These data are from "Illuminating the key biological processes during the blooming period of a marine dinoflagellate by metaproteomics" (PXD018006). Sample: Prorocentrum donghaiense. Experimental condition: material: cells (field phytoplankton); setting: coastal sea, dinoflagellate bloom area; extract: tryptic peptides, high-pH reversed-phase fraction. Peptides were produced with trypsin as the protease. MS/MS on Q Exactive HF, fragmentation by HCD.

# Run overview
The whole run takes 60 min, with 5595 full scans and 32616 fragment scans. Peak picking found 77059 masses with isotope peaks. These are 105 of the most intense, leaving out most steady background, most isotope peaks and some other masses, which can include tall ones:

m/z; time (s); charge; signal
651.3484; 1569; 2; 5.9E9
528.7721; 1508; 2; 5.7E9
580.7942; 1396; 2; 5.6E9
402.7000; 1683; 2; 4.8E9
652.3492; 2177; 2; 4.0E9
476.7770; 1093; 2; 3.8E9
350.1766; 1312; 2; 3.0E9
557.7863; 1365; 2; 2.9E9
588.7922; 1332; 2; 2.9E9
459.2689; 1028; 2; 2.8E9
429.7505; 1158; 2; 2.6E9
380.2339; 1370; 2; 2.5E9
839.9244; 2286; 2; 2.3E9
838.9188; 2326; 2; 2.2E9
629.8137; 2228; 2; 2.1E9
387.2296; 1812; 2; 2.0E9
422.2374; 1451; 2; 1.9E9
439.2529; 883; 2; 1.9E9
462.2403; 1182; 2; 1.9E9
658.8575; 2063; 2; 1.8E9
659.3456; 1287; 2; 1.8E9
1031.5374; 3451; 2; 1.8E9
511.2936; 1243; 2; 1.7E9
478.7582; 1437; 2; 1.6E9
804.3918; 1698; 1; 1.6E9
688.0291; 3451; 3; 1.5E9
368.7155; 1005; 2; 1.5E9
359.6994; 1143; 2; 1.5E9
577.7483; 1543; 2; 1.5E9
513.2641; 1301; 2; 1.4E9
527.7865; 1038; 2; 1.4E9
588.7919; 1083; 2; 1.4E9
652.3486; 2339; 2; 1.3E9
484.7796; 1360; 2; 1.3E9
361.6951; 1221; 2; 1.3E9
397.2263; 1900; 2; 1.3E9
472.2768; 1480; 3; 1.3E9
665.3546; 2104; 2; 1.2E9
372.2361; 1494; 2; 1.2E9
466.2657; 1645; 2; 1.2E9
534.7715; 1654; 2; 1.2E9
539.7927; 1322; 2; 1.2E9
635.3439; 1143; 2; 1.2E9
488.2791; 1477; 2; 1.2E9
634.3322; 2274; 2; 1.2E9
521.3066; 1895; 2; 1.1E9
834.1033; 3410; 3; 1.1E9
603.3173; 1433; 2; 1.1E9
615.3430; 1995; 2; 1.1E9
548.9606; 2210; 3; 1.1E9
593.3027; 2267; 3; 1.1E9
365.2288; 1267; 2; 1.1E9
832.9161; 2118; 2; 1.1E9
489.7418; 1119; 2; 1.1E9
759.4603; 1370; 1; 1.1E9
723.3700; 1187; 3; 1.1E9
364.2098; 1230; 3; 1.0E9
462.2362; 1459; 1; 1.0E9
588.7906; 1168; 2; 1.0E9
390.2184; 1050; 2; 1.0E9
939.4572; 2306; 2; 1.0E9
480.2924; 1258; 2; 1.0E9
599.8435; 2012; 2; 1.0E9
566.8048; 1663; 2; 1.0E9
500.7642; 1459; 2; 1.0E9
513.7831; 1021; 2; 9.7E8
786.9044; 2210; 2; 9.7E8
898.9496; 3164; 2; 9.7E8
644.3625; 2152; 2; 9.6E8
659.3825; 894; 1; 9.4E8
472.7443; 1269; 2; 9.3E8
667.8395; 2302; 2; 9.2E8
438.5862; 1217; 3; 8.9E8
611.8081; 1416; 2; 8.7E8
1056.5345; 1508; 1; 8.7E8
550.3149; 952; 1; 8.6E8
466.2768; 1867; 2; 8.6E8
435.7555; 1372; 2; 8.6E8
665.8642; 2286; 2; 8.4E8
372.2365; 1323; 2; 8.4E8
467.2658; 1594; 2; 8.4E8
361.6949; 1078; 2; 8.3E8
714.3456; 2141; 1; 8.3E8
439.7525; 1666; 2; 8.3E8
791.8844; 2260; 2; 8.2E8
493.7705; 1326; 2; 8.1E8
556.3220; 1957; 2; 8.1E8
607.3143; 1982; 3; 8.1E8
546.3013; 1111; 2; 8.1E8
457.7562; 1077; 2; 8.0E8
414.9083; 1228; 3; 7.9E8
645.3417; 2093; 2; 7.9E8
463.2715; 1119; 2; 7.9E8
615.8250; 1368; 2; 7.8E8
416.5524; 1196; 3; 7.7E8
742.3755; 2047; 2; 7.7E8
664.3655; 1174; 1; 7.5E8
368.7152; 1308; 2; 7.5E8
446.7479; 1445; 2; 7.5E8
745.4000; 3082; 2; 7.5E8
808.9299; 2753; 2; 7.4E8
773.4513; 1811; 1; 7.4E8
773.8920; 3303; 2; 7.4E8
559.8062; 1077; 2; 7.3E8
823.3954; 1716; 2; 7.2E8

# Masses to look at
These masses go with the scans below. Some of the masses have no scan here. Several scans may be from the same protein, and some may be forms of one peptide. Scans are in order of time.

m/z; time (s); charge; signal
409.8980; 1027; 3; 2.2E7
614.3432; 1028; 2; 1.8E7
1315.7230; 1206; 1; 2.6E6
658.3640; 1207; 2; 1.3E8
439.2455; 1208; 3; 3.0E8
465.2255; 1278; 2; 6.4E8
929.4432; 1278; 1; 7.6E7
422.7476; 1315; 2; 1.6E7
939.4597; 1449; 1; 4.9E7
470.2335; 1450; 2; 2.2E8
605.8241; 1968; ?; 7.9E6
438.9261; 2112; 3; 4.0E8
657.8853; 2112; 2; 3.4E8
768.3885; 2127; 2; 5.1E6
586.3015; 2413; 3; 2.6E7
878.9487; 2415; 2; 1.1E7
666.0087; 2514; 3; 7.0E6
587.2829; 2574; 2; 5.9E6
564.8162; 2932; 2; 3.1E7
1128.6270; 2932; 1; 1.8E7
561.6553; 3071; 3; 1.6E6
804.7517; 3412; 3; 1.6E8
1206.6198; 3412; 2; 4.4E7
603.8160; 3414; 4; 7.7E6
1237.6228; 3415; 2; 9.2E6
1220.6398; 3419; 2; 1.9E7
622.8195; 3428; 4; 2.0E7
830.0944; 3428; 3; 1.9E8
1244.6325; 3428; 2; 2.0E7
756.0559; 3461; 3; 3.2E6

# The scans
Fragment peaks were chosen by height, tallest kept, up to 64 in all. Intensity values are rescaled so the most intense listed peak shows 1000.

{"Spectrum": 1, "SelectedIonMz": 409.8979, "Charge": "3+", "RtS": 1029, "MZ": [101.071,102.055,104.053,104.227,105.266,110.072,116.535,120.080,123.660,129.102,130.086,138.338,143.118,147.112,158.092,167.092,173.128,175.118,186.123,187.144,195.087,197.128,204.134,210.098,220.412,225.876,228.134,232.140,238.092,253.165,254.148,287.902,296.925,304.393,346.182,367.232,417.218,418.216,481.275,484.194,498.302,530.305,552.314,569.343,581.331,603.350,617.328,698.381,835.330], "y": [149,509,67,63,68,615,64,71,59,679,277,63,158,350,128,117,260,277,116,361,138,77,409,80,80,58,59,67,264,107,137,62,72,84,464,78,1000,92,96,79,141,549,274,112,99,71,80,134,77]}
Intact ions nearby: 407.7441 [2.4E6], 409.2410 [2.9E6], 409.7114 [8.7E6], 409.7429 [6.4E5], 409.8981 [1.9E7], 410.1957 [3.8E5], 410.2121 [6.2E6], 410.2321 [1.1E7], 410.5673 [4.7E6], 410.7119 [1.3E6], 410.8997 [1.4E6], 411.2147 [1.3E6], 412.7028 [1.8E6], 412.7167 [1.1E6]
Labelled peaks: {"y_1": 175.12, "y_2": 232.14, "y_3": 346.18, "y_4": 417.22, "y_5": 530.31, "b_4": 498.30, "b_5": 569.34, "b_6": 698.38, "y_1-NH3": 158.09, "b_2-H2O": 253.17, "b_2-NH3": 254.15, "b_3-NH3": 367.23, "b_4-NH3": 481.28, "b_5-NH3": 552.31, "E immonium": 102.06}
Assignment: [Carbamyl]-VKLNAELANGR (0.85); anything else (0.15)

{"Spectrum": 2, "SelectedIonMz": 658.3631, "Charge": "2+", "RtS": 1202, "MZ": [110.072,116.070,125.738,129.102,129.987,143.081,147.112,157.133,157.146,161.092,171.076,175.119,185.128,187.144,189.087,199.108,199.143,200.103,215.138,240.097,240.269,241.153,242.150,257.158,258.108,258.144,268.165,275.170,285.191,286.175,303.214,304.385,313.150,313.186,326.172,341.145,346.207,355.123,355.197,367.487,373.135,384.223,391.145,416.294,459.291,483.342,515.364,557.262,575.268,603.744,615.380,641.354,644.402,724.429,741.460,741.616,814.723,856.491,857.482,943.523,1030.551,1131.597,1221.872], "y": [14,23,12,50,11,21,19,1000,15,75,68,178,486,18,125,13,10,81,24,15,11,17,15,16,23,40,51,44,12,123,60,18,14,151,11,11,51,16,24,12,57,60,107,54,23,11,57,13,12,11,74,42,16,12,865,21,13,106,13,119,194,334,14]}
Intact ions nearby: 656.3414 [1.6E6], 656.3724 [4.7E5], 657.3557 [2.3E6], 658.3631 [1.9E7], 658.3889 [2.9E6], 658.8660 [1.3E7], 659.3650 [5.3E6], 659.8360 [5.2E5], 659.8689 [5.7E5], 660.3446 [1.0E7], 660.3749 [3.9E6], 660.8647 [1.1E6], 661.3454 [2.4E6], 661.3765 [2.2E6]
Labelled peaks: {"y_1": 175.12, "y_2": 303.21, "y_3": 416.29, "y_4": 515.36, "y_5": 644.40, "y_6": 741.46, "y_7": 856.49, "y_8": 943.52, "y_9": 1030.55, "y_10": 1131.60, "b_2": 185.13, "b_3": 286.18, "b_6": 575.27, "y_6-NH3": 724.43, "b_3-H2O": 268.17, "b_4-H2O": 355.20, "b_6-H2O": 557.26, "a_2": 157.13, "int(TS-CO)": 161.09, "int(TS-H2O)": 171.08, "int(IT-CO)": 187.14, "int(TS)": 189.09, "int(IT)": 215.14, "int(PEV)": 326.17, "int(TSSD)": 391.15}
Assignment: AITSSDPEVLKR (0.99)

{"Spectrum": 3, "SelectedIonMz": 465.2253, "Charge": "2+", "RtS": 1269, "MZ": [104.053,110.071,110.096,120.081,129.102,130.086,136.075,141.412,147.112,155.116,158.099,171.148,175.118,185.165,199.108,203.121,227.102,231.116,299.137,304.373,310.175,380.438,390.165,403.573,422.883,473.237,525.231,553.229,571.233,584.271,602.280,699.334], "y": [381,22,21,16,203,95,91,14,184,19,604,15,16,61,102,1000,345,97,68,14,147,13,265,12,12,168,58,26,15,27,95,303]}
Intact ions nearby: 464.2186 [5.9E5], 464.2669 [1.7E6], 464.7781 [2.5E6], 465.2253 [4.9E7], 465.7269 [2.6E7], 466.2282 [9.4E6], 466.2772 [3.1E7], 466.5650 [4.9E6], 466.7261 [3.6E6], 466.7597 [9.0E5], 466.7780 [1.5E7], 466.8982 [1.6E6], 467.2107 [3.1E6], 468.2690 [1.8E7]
Labelled peaks: {"y_1": 147.11, "y_2": 310.18, "y_3": 473.24, "y_4": 602.28, "y_5": 699.33, "b_2": 231.12, "y_1-H2O": 129.10, "y_1-NH3": 130.09, "y_4-H2O": 584.27, "a_2": 203.12, "int(PE-CO)": 199.11, "int(PE)": 227.10, "int(PEY)": 390.17, "int(PEYY)": 553.23, "M immonium": 104.05, "Y immonium": 136.08}
Assignment: MVPEYYK (0.99)

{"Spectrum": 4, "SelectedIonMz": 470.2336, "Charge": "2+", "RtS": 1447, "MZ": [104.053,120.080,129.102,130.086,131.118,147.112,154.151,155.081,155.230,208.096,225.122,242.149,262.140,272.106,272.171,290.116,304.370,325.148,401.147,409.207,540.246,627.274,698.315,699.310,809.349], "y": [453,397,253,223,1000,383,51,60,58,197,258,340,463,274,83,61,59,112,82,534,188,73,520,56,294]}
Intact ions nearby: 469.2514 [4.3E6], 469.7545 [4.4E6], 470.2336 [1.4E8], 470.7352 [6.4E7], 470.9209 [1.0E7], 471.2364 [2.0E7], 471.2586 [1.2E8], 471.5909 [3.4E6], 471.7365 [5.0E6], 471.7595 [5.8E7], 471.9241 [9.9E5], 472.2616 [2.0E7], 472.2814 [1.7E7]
Labelled peaks: {"y_1": 147.11, "y_2": 262.14, "y_3": 409.21, "y_4": 540.25, "y_5": 627.27, "y_6": 698.32, "b_2": 242.15, "y_1-H2O": 129.10, "y_1-NH3": 130.09, "y_7-NH3": 809.35, "b_2-NH3": 225.12, "int(ASM-H2O)": 272.11, "int(ASM)": 290.12, "M immonium": 104.05, "F immonium": 120.08}
Assignment: LQASMFDK (0.99)

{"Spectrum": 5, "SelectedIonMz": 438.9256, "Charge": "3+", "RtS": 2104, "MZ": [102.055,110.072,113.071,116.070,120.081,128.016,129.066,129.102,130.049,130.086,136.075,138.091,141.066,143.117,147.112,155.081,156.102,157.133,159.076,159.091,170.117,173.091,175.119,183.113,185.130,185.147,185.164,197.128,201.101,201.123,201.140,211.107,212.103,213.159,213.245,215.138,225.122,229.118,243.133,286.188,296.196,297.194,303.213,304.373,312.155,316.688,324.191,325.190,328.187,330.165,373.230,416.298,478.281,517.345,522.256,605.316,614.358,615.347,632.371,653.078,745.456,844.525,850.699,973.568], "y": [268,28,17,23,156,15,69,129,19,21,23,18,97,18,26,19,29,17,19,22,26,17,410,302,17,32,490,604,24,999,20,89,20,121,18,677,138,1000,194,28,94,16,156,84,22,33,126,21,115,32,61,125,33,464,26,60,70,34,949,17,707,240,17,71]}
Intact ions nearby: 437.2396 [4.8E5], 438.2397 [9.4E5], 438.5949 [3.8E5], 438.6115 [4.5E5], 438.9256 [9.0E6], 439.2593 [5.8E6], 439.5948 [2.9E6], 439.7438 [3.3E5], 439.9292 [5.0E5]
Labelled peaks: {"y_1": 175.12, "y_2": 303.21, "y_3": 416.30, "y_4": 517.35, "y_5": 632.37, "y_5^2": 316.69, "y_6": 745.46, "y_6^2": 373.23, "y_7": 844.53, "y_8": 973.57, "b_2": 243.13, "y_2-NH3": 286.19, "y_5-H2O": 614.36, "y_5-NH3": 615.35, "y_8-H2O^2": 478.28, "b_2-H2O": 225.12, "b_3-H2O": 324.19, "a_1": 102.06, "a_2": 215.14, "int(LV-CO)": 185.16, "int(VE-CO)": 201.12, "int(VE-H2O)": 211.11, "int(LV)": 213.16, "int(VE)": 229.12, "int(IDT-H2O)": 312.16, "int(VEV)": 328.19, "int(IDT)": 330.17}
Assignment: ELVEVIDTLKR (0.99)

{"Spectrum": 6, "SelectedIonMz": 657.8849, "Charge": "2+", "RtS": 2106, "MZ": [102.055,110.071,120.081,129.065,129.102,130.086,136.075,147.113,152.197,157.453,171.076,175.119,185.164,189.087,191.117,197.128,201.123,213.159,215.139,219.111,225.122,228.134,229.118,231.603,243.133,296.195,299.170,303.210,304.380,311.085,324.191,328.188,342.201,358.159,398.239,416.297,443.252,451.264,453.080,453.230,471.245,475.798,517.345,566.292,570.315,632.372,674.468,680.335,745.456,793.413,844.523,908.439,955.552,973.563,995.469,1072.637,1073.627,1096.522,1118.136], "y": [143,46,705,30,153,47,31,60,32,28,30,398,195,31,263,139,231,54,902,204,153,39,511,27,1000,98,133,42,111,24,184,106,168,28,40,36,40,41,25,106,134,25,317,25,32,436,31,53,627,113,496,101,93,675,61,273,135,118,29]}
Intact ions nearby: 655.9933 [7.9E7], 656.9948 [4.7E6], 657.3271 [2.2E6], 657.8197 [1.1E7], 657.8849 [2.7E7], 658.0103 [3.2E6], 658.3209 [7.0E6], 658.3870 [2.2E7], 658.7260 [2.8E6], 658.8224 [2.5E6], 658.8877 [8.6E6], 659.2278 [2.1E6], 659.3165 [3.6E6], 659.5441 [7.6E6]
The same neutral mass as scan 5, at another charge and at about the same time. The peaks in common include scan 5's y_1, y_2, y_3, y_4, y_5, y_6, y_7 and y_8.
Labelled peaks: {"y_1": 175.12, "y_2": 303.21, "y_3": 416.30, "y_4": 517.35, "y_5": 632.37, "y_6": 745.46, "y_7": 844.52, "y_8": 973.56, "y_9": 1072.64, "b_2": 243.13, "b_3": 342.20, "b_4": 471.25, "b_5": 570.32, "y_8-H2O": 955.55, "b_2-H2O": 225.12, "b_3-H2O": 324.19, "b_4-H2O": 453.23, "a_1": 102.06, "a_2": 215.14, "a_4": 443.25, "int(LV-CO)": 185.16, "int(VE-CO)": 201.12, "int(LV)": 213.16, "int(VE)": 229.12, "int(VEV)": 328.19}
Assignment: ELVEVIDTLKR (0.99)

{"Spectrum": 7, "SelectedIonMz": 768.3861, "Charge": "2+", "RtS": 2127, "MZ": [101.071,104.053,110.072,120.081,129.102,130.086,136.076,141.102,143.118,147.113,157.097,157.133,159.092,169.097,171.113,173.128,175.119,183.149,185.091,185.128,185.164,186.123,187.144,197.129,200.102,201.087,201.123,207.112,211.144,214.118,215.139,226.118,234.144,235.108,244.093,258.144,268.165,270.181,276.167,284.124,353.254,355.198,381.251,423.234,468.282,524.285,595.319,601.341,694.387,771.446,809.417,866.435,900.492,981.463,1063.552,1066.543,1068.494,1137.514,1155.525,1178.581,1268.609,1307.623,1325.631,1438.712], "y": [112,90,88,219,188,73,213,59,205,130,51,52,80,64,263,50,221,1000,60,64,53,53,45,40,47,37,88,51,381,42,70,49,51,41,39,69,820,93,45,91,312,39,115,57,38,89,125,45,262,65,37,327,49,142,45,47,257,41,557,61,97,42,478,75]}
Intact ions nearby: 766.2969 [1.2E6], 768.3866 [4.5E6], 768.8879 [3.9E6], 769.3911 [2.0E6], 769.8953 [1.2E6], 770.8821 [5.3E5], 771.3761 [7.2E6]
Labelled peaks: {"y_1": 175.12, "y_2": 276.17, "y_3": 423.23, "y_4": 524.29, "y_5": 595.32, "y_6": 694.39, "y_7": 809.42, "y_8": 866.44, "y_9": 981.46, "y_10": 1068.49, "y_11": 1155.53, "y_12": 1268.61, "y_13": 1325.63, "y_14": 1438.71, "b_2": 211.14, "b_3": 268.17, "b_4": 381.25, "b_5": 468.28, "y_11-H2O": 1137.51, "y_13-H2O": 1307.62, "a_2": 183.15, "a_4": 353.25, "int(LG-CO)": 143.12, "int(LG)": 171.11, "int(LS-CO)": 173.13, "int(LS)": 201.12, "int(GLS)": 258.14, "F immonium": 120.08}
Assignment: PLGLSSDGDVATFTR (0.99)

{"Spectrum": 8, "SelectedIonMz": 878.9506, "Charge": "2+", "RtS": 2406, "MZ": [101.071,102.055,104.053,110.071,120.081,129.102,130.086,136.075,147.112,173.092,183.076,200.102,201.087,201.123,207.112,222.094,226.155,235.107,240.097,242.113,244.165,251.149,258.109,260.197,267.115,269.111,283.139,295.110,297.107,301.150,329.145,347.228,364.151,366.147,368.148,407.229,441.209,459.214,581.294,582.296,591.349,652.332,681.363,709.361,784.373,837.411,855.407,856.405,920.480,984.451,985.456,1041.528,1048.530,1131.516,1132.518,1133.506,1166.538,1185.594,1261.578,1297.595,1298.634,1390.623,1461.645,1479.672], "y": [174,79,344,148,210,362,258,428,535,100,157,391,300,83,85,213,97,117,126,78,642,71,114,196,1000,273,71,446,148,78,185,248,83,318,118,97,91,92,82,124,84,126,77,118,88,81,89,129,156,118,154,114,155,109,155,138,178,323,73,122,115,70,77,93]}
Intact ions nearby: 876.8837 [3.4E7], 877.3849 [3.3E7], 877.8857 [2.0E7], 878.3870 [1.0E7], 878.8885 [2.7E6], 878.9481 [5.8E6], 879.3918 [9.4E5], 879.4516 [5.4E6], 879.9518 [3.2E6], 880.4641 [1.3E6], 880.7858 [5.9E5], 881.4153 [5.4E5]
Labelled peaks: {"y_1": 147.11, "y_2": 260.20, "y_3": 347.23, "y_5": 591.35, "y_8": 920.48, "y_9": 1048.53, "y_10": 1185.59, "b_2": 200.10, "b_3": 301.15, "b_5": 459.21, "b_7": 709.36, "b_8": 837.41, "b_11": 1166.54, "b_12": 1297.60, "y_1-H2O": 129.10, "y_1-NH3": 130.09, "b_2-NH3": 183.08, "b_3-H2O": 283.14, "b_5-H2O": 441.21, "b_14-H2O": 1479.67, "a_7": 681.36, "int(QAE)": 329.15, "Q immonium": 101.07, "E immonium": 102.06, "M immonium": 104.05, "H immonium": 110.07}
Assignment: AQTSALHQAEEMLSIK (0.99)

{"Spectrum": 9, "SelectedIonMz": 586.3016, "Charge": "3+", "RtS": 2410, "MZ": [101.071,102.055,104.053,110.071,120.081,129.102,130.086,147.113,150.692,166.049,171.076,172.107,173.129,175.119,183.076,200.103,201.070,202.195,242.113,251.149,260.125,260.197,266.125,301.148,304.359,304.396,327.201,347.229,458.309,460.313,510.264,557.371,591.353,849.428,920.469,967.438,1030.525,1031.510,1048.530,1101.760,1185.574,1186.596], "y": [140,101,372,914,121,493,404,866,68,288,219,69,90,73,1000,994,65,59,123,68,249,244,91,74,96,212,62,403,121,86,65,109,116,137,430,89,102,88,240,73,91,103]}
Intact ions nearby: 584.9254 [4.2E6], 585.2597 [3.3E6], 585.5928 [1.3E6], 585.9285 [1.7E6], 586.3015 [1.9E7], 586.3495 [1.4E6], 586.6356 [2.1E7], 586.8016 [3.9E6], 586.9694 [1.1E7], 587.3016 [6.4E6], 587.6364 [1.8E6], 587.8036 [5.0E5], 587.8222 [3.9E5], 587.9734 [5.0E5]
Same neutral mass as scan 8, in a different charge state and at about the same time. Recurring here: scan 8's b_3, y_1, y_2, y_3, y_5, y_8, y_9 and y_10.
Labelled peaks: {"y_1": 147.11, "y_2": 260.20, "y_3": 347.23, "y_4": 460.31, "y_5": 591.35, "y_7": 849.43, "y_8": 920.47, "y_9": 1048.53, "y_10": 1185.57, "b_2": 200.10, "b_3": 301.15, "y_1-H2O": 129.10, "y_1-NH3": 130.09, "y_9-H2O": 1030.53, "y_9-NH3": 1031.51, "b_2-NH3": 183.08, "a_2": 172.11, "int(TSA-H2O)": 242.11, "int(LH)": 251.15, "int(TSA)": 260.13, "int(HQ)": 266.13, "Q immonium": 101.07, "E immonium": 102.06, "M immonium": 104.05, "H immonium": 110.07}
Assignment: AQTSALHQAEEMLSIK (0.99)

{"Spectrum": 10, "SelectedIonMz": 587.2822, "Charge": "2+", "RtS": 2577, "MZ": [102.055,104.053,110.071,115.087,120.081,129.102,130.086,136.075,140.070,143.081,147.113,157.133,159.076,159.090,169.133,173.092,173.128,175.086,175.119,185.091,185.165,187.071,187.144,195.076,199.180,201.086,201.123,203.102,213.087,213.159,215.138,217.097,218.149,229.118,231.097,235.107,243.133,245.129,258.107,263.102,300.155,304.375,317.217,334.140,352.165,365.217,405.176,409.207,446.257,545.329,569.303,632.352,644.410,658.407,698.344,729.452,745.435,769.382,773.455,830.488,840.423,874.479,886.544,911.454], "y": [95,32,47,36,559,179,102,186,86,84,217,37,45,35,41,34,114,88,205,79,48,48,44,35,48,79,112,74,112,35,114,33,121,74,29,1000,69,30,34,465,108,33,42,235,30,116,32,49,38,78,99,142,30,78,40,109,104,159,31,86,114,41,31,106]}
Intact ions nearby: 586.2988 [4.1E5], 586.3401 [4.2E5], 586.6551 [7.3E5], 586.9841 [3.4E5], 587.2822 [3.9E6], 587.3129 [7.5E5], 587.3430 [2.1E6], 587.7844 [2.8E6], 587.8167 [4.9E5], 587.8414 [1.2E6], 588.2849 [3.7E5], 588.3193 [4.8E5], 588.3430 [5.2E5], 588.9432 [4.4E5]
Labelled peaks: {"y_1": 147.11, "y_2": 218.15, "y_3": 365.22, "y_5": 569.30, "y_6": 698.34, "y_7": 769.38, "y_8": 840.42, "y_9": 911.45, "b_2": 263.10, "b_3": 334.14, "b_4": 405.18, "y_1-H2O": 129.10, "y_1-NH3": 130.09, "y_2-NH3": 201.12, "a_2": 235.11, "int(AA-CO)": 115.09, "int(AA)": 143.08, "int(EG-CO)": 159.08, "int(AE-CO)": 173.09, "int(EG)": 187.07, "int(AE)": 201.09, "int(AEG)": 258.11, "int(GFF)": 352.17, "E immonium": 102.06, "F immonium": 120.08}
Assignment: DFAAAEGFFAK (0.99)

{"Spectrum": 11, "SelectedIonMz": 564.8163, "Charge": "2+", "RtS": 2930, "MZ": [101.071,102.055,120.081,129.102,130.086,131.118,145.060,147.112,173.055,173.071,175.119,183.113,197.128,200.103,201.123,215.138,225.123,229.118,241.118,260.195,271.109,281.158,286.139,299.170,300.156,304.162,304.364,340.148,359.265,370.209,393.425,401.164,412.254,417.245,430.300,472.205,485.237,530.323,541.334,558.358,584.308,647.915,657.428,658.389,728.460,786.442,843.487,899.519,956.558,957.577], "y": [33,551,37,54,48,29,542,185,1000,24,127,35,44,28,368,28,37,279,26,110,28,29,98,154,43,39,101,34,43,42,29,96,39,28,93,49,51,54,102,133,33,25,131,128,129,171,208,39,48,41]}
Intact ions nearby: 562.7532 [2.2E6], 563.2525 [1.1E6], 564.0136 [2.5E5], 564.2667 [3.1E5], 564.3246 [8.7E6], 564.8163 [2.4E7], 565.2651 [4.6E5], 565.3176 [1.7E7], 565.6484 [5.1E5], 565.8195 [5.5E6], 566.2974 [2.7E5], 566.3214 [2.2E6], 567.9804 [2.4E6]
Labelled peaks: {"y_1": 147.11, "y_2": 260.20, "y_3": 359.27, "y_4": 430.30, "y_5": 558.36, "y_6": 657.43, "y_7": 728.46, "y_8": 843.49, "b_1": 173.06, "b_2": 286.14, "b_3": 401.16, "b_4": 472.21, "y_1-H2O": 129.10, "y_1-NH3": 130.09, "y_5-NH3": 541.33, "a_1": 145.06, "int(QA)": 200.10, "int(LD-CO)": 201.12, "int(LD)": 229.12, "int(AVQ)": 299.17, "int(LDA)": 300.16, "int(AVQA)": 370.21, "int(QAVL)": 412.25, "Q immonium": 101.07, "E immonium": 102.06}
Assignment: [Carbamyl]-ELDAVQAVLK (0.90)

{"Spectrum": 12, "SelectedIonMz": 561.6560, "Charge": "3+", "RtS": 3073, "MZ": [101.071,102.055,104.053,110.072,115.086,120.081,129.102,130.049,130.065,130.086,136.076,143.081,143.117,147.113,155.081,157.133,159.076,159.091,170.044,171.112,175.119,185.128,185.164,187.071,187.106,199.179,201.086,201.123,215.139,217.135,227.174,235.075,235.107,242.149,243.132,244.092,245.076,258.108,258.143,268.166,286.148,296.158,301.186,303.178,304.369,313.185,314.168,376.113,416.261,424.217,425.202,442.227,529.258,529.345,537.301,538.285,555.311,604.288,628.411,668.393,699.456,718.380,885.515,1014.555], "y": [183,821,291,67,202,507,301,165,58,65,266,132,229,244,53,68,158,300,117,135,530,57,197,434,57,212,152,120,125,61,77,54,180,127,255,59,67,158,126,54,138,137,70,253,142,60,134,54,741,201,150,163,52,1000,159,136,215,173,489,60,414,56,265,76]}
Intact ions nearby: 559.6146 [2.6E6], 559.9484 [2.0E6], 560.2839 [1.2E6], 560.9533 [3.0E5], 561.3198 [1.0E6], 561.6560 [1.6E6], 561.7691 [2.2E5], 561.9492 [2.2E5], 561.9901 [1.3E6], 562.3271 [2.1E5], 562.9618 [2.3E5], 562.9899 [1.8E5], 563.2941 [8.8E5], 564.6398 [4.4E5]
Labelled peaks: {"y_1": 175.12, "y_2": 303.18, "y_3": 416.26, "y_4": 529.35, "y_5": 628.41, "y_6": 699.46, "y_8": 885.52, "y_9": 1014.56, "b_3": 313.19, "b_4": 442.23, "b_5": 555.31, "b_6": 668.39, "y_2-NH3": 286.15, "b_3-NH3": 296.16, "b_4-H2O": 424.22, "b_4-NH3": 425.20, "b_5-H2O": 537.30, "b_5-NH3": 538.29, "a_1": 101.07, "int(AV-CO)": 143.12, "int(AL-CO)": 157.13, "int(EG-CO)": 159.08, "int(AV)": 171.11, "int(AL)": 185.13, "int(EG)": 187.07, "int(IL-CO)": 199.18, "int(EA)": 201.09, "int(LE-CO)": 215.14, "int(IL)": 227.17, "int(LQ)": 242.15, "int(LE)": 243.13, "int(GEA)": 258.11, "int(ALE)": 314.17, "E immonium": 102.06}
Assignment: QALEILEGEAVLLQR as its M+1 isotope (0.99)

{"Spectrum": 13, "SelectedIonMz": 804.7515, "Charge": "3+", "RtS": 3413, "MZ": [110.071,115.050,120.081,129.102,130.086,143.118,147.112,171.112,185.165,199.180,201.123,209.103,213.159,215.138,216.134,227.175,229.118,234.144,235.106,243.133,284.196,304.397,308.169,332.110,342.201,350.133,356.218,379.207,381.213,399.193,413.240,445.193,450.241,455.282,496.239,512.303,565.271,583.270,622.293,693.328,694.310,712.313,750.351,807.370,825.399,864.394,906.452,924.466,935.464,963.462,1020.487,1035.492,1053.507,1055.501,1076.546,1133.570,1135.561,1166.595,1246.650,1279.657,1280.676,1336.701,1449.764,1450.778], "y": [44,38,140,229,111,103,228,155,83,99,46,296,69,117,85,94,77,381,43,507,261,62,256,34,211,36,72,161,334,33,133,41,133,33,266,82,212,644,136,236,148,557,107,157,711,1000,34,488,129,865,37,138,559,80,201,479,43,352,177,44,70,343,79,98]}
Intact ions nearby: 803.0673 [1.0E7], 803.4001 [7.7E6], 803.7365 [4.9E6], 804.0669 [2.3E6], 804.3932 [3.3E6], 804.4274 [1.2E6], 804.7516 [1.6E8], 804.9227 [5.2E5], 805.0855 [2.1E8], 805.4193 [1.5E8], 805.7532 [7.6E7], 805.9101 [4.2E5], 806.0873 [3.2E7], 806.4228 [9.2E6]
Labelled peaks: {"y_1": 147.11, "y_2": 234.14, "y_3": 381.21, "y_4": 496.24, "y_5": 583.27, "y_6": 712.31, "y_7": 825.40, "y_8": 924.47, "y_9": 1053.51, "y_10": 1166.60, "y_12": 1336.70, "b_2": 209.10, "b_3": 308.17, "b_4": 379.21, "b_5": 450.24, "b_6": 565.27, "b_7": 622.29, "b_8": 693.33, "b_9": 750.35, "b_10": 807.37, "b_11": 864.39, "b_12": 963.46, "b_13": 1076.55, "b_14": 1133.57, "b_15": 1246.65, "y_1-H2O": 129.10, "y_1-NH3": 130.09, "y_2-H2O": 216.13, "y_8-H2O": 906.45, "y_9-H2O": 1035.49, "a_12": 935.46, "int(GG)": 115.05, "int(VA-CO)": 143.12, "int(VA)": 171.11, "int(VI-CO)": 185.17, "int(LL-CO)": 199.18, "int(EV-CO)": 201.12, "int(VI)": 213.16, "int(LE-CO)": 215.14, "int(LL)": 227.18, "int(EV)": 229.12, "int(FS)": 235.11, "int(LE)": 243.13, "int(IGL)": 284.20, "int(ESD)": 332.11, "int(LEV)": 342.20, "int(SDF)": 350.13, "int(LLE)": 356.22, "int(GLLE)": 413.24, "int(IESD)": 445.19, "int(LLEV)": 455.28, "H immonium": 110.07, "F immonium": 120.08}
Assignment: AHVAADGAGGGVIGLLEVIESDFSK (0.99)

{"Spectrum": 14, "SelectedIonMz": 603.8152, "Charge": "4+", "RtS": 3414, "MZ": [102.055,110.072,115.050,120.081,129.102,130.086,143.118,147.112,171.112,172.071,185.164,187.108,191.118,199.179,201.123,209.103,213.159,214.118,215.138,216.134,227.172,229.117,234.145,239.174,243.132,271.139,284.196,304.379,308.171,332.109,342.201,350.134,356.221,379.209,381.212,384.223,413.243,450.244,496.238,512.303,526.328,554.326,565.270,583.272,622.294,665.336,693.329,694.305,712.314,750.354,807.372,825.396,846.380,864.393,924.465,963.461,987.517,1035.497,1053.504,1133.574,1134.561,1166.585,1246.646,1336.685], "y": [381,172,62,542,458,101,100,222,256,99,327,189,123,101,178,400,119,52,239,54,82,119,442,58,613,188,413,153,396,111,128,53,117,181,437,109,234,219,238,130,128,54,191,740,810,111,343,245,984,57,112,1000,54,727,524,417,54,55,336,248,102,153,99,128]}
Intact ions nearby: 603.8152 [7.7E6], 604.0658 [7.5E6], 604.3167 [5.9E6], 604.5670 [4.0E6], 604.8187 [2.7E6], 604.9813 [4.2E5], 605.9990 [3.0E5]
The same neutral mass as scan 13, at another charge and at about the same time. Shared peaks include scan 13's y_4, y_5, y_6, y_7, y_8, y_9, y_10 and y_12.
Labelled peaks: {"y_1": 147.11, "y_2": 234.15, "y_3": 381.21, "y_4": 496.24, "y_5": 583.27, "y_6": 712.31, "y_7": 825.40, "y_8": 924.47, "y_9": 1053.50, "y_10": 1166.59, "y_12": 1336.69, "b_2": 209.10, "b_3": 308.17, "b_4": 379.21, "b_5": 450.24, "b_6": 565.27, "b_7": 622.29, "b_8": 693.33, "b_9": 750.35, "b_10": 807.37, "b_11": 864.39, "b_12": 963.46, "b_14": 1133.57, "b_15": 1246.65, "y_1-H2O": 129.10, "y_1-NH3": 130.09, "y_2-H2O": 216.13, "y_6-H2O": 694.31, "y_9-H2O": 1035.50, "b_11-H2O": 846.38, "a_8": 665.34, "int(GG)": 115.05, "int(VA-CO)": 143.12, "int(VA)": 171.11, "int(GGG)": 172.07, "int(VI-CO)": 185.16, "int(LL-CO)": 199.18, "int(EV-CO)": 201.12, "int(VI)": 213.16, "int(GGV)": 214.12, "int(LE-CO)": 215.14, "int(LL)": 227.17, "int(EV)": 229.12, "int(LE)": 243.13, "int(GGGV)": 271.14, "int(IGL)": 284.20, "int(ESD)": 332.11, "int(LEV)": 342.20, "int(SDF)": 350.13, "E immonium": 102.06, "H immonium": 110.07, "F immonium": 120.08}
Assignment: AHVAADGAGGGVIGLLEVIESDFSK (0.99)

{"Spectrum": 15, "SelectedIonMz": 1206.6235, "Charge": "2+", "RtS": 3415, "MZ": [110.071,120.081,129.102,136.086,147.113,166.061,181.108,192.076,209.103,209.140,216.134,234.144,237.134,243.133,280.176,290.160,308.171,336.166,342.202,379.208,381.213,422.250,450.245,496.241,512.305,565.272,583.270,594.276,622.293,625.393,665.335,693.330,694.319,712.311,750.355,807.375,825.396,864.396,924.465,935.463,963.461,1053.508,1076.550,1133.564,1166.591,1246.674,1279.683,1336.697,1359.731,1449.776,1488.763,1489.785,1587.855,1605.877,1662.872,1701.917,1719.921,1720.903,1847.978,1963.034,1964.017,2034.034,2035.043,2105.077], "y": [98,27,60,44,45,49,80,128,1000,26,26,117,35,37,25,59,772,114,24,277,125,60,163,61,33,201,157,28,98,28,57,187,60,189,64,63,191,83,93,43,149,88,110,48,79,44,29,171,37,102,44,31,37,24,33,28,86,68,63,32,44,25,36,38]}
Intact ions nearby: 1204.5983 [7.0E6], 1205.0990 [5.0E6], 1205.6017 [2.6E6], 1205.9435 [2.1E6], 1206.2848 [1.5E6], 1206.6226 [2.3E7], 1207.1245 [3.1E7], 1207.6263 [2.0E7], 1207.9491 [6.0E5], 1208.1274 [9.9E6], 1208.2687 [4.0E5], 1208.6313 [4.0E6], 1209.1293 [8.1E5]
The same neutral mass as scan 13, at another charge and at about the same time. Shared peaks include that scan's y_4, y_5, y_6, y_7, y_8, y_9, y_10 and y_12.
Labelled peaks: {"y_1": 147.11, "y_2": 234.14, "y_3": 381.21, "y_4": 496.24, "y_5": 583.27, "y_6": 712.31, "y_7": 825.40, "y_8": 924.47, "y_9": 1053.51, "y_10": 1166.59, "y_11": 1279.68, "y_12": 1336.70, "y_13": 1449.78, "y_15": 1605.88, "y_16": 1662.87, "y_17": 1719.92, "y_19": 1847.98, "y_21": 2034.03, "y_22": 2105.08, "b_2": 209.10, "b_3": 308.17, "b_4": 379.21, "b_5": 450.25, "b_6": 565.27, "b_7": 622.29, "b_8": 693.33, "b_9": 750.36, "b_10": 807.38, "b_11": 864.40, "b_12": 963.46, "b_13": 1076.55, "b_14": 1133.56, "b_16": 1359.73, "b_17": 1488.76, "b_18": 1587.86, "y_1-H2O": 129.10, "y_2-H2O": 216.13, "y_17-H2O": 1701.92, "b_3-H2O": 290.16, "a_2": 181.11, "a_3": 280.18, "a_5": 422.25, "a_8": 665.34, "a_12": 935.46, "int(HV-CO)": 209.14, "int(HV)": 237.13, "int(LE)": 243.13, "int(LEV)": 342.20, "H immonium": 110.07, "F immonium": 120.08, "y_21 13C": 2035.04}
Assignment: AHVAADGAGGGVIGLLEVIESDFSK (0.99)

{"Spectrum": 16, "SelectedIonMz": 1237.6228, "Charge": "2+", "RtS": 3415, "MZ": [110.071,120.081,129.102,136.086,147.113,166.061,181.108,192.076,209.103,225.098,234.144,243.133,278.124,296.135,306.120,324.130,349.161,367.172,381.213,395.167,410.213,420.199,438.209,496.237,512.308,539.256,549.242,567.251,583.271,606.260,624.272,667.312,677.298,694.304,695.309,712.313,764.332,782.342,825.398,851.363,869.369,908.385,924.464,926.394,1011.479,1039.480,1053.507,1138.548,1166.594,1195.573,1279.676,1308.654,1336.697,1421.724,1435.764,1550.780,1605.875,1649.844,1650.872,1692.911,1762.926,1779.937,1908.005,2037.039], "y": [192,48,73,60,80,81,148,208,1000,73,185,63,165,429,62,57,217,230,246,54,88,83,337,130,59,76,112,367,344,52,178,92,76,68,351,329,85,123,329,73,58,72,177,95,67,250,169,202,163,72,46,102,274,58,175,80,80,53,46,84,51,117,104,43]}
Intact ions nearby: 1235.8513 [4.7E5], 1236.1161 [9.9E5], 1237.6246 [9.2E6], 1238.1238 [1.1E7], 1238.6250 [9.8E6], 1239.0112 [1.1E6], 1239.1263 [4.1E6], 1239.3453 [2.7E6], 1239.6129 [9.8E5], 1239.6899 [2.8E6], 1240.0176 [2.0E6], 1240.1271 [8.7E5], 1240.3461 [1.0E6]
Labelled peaks: {"y_1": 147.11, "y_2": 234.14, "y_3": 381.21, "y_4": 496.24, "y_5": 583.27, "y_6": 712.31, "y_7": 825.40, "y_8": 924.46, "y_9": 1053.51, "y_10": 1166.59, "y_11": 1279.68, "y_12": 1336.70, "y_20": 2037.04, "b_2": 209.10, "b_3": 296.14, "b_4": 367.17, "b_5": 438.21, "b_13": 1138.55, "b_14": 1195.57, "b_15": 1308.65, "b_16": 1421.72, "b_17": 1550.78, "b_18": 1649.84, "b_19": 1762.93, "y_1-H2O": 129.10, "y_6-H2O": 694.30, "b_3-H2O": 278.12, "b_4-H2O": 349.16, "b_5-H2O": 420.20, "a_2": 181.11, "a_5": 410.21, "int(HS)": 225.10, "int(LE)": 243.13, "H immonium": 110.07, "F immonium": 120.08}
Assignment: AHSAADGASSGIIGLLEVIESDFSK (0.95)

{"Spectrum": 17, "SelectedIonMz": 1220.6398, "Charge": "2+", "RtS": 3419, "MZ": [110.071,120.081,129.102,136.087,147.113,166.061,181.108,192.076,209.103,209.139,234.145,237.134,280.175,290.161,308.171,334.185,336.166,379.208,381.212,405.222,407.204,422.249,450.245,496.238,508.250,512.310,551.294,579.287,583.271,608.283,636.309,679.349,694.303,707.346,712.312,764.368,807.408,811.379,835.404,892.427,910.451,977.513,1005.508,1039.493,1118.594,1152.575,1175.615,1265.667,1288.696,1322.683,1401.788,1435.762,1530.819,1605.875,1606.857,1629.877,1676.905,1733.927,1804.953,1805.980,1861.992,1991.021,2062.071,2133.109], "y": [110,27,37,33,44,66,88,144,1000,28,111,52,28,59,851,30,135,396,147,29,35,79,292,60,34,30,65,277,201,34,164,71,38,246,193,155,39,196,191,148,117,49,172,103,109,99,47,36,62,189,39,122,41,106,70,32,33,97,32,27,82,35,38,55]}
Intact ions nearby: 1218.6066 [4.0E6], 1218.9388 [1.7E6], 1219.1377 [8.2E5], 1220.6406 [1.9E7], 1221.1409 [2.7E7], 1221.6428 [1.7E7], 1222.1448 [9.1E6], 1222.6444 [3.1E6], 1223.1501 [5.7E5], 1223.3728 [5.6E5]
Labelled peaks: none made
Assignment: no confident match

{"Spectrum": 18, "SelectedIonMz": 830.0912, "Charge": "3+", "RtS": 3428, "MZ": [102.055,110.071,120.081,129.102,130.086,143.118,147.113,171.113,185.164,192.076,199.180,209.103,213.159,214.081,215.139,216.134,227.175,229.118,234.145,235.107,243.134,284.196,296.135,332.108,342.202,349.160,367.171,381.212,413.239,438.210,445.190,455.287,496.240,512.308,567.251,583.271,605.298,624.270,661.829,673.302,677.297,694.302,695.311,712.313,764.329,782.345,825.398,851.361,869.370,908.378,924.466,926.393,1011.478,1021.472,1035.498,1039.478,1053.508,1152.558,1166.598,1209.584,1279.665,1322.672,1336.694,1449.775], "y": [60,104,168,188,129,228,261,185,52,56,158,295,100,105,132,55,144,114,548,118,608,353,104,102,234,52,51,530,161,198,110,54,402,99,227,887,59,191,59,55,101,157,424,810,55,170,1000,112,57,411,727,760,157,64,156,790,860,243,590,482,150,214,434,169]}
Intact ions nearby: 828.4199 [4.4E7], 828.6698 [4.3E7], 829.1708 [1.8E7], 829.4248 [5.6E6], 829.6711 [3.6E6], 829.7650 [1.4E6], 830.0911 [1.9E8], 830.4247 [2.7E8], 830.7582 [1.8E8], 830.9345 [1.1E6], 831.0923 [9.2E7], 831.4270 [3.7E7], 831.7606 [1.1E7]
Labelled peaks: none made
Assignment: unknown

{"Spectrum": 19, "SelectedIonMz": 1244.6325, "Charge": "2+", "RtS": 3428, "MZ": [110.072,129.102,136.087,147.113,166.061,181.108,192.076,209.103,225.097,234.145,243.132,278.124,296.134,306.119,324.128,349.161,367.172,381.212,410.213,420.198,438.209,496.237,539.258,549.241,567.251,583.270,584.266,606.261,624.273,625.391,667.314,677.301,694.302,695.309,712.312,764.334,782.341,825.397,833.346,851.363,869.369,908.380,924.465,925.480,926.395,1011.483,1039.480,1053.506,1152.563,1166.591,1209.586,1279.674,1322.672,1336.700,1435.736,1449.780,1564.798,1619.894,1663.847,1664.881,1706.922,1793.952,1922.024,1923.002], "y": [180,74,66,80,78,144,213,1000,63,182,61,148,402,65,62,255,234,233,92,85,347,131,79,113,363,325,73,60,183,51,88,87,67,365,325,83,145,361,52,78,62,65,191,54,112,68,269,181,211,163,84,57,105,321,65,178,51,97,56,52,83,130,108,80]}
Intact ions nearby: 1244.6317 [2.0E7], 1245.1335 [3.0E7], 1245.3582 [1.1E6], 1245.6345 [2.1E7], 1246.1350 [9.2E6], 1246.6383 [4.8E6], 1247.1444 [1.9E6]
Labelled peaks: none made
Assignment: no peptide assigned

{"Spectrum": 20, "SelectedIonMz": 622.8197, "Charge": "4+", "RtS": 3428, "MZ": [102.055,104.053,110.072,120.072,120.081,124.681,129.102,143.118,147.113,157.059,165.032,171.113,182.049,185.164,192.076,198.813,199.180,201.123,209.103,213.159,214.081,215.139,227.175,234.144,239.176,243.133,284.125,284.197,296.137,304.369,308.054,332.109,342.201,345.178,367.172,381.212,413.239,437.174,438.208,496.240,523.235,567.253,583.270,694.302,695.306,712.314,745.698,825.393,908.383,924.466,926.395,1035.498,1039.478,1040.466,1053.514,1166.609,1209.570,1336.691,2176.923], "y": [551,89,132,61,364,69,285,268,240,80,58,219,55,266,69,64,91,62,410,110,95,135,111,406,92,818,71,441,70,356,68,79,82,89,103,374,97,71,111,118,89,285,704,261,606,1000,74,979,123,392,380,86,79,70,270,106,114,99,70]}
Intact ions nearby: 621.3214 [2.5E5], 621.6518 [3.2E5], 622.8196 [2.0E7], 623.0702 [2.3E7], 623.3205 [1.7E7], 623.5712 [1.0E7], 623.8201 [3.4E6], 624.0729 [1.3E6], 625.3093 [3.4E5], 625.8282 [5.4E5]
Labelled peaks: none made
Assignment: unassigned

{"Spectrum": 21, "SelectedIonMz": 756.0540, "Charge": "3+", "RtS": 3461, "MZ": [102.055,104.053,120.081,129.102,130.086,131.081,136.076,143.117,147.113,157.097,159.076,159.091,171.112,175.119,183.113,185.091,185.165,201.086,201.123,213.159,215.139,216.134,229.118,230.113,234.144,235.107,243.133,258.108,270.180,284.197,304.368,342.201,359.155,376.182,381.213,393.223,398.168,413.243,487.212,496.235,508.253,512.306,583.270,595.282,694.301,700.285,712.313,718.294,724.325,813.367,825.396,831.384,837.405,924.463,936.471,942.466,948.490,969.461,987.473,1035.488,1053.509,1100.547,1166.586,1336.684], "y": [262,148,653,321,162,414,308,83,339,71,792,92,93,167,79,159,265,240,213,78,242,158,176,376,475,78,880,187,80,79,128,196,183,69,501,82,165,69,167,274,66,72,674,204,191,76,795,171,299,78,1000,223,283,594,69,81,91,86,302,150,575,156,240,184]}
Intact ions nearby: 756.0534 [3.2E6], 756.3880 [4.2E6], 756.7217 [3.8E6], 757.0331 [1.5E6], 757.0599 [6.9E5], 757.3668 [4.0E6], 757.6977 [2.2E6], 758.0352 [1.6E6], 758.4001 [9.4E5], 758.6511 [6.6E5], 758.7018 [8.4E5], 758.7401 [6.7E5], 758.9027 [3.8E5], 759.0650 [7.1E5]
Against scan 16, this peptide measures about 208.09 Da lighter. Recurring here: that scan's y_4, y_5, y_6, y_7, y_8, y_9, y_10 and y_12. Moved by the same mass: that scan's b_4 to 159.08 (b_2 here), b_5 to 230.11 (b_3 here), b_14 to 987.47 (b_12 here), b_15 to 1100.55 (b_13 here).
Labelled peaks: {"y_1": 147.11, "y_2": 234.14, "y_3": 381.21, "y_4": 496.24, "y_5": 583.27, "y_6": 712.31, "y_7": 825.40, "y_8": 924.46, "y_9": 1053.51, "y_10": 1166.59, "y_12": 1336.68, "b_2": 159.08, "b_3": 230.11, "b_12": 987.47, "b_13": 1100.55, "y_1-H2O": 129.10, "y_1-NH3": 130.09, "y_2-H2O": 216.13, "y_6-H2O": 694.30, "y_9-H2O": 1035.49, "b_12-H2O": 969.46, "a_2": 131.08, "int(GI-CO)": 143.12, "int(GI)": 171.11, "int(VI-CO)": 185.17, "int(EV-CO)": 201.12, "int(VI)": 213.16, "int(LE-CO)": 215.14, "int(EV)": 229.12, "int(FS)": 235.11, "int(LE)": 243.13, "int(AAD)": 258.11, "int(GII)": 284.20, "int(LEV)": 342.20, "E immonium": 102.06, "F immonium": 120.08}
Assignment: SAADGASSGIIGLLEVIESDFSK (0.99)

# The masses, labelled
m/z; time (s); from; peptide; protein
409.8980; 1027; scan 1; [Carbamyl]-VKLNAELANGR; acpPC
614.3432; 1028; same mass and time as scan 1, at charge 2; [Carbamyl]-VKLNAELANGR; acpPC
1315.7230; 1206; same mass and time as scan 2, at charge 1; AITSSDPEVLKR; acpPC
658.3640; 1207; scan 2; AITSSDPEVLKR; acpPC
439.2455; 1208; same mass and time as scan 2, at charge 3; AITSSDPEVLKR; acpPC
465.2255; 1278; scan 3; MVPEYYK; acpPC
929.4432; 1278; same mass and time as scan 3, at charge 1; MVPEYYK; acpPC
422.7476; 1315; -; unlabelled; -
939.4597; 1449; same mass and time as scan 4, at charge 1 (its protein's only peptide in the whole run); LQASMFDK; ATP synthase F1 complex delta/epsilon subunit N-terminal domain-containing protein (A0ABN9W2Q0) (rests on one peptide)
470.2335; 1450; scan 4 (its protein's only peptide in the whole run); LQASMFDK; ATP synthase F1 complex delta/epsilon subunit N-terminal domain-containing protein (A0ABN9W2Q0) (rests on one peptide)
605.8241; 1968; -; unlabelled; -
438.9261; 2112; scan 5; ELVEVIDTLKR; Uncharacterized protein (A0ABN9WF44)
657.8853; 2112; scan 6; ELVEVIDTLKR; Uncharacterized protein (A0ABN9WF44)
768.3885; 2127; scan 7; PLGLSSDGDVATFTR; acpPC
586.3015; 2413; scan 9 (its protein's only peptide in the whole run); AQTSALHQAEEMLSIK; Tubulin-specific chaperone A (A0ABN9SCI3) (rests on one peptide)
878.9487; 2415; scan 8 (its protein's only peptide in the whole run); AQTSALHQAEEMLSIK; Tubulin-specific chaperone A (A0ABN9SCI3) (rests on one peptide)
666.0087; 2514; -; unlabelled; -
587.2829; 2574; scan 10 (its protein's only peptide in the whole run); DFAAAEGFFAK; COPA/B TPR domain-containing protein (A0ABN9RA71) (rests on one peptide)
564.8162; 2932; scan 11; [Carbamyl]-ELDAVQAVLK; Uncharacterized protein (A0ABN9WF44)
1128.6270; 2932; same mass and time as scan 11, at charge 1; [Carbamyl]-ELDAVQAVLK; Uncharacterized protein (A0ABN9WF44)
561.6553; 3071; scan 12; QALEILEGEAVLLQR as its M+1 isotope; Uncharacterized protein (A0ABN9WF44)
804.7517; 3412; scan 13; AHVAADGAGGGVIGLLEVIESDFSK; a variant or close relative of Uncharacterized protein (A0ABN9WF44)
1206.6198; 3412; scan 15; AHVAADGAGGGVIGLLEVIESDFSK; a variant or close relative of Uncharacterized protein (A0ABN9WF44)
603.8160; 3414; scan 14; AHVAADGAGGGVIGLLEVIESDFSK; a variant or close relative of Uncharacterized protein (A0ABN9WF44)
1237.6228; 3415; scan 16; AHSAADGASSGIIGLLEVIESDFSK; Uncharacterized protein (A0ABN9WF44)
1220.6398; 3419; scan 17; unlabelled; -
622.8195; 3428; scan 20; unlabelled; -
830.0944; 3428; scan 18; unlabelled; -
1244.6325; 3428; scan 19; unlabelled; -
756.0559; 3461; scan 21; SAADGASSGIIGLLEVIESDFSK; Uncharacterized protein (A0ABN9WF44)

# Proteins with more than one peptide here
- Scans 1, 2, 3 and 7: 4 peptides of Chlorophyll a-chlorophyll c2-peridinin-protein (acpPC, A0A2U8YM03, Prorocentrum donghaiense). These scans cover residues 199-205, 287-297, 346-360 and 445-456 of its 498 residues.
- Scans 5, 6, 11, 12, 13, 14, 15, 16 and 21: 6 peptides of Uncharacterized protein (PCOR1329_LOCUS66718, A0ABN9WF44, Prorocentrum cordatum) or of its close relatives.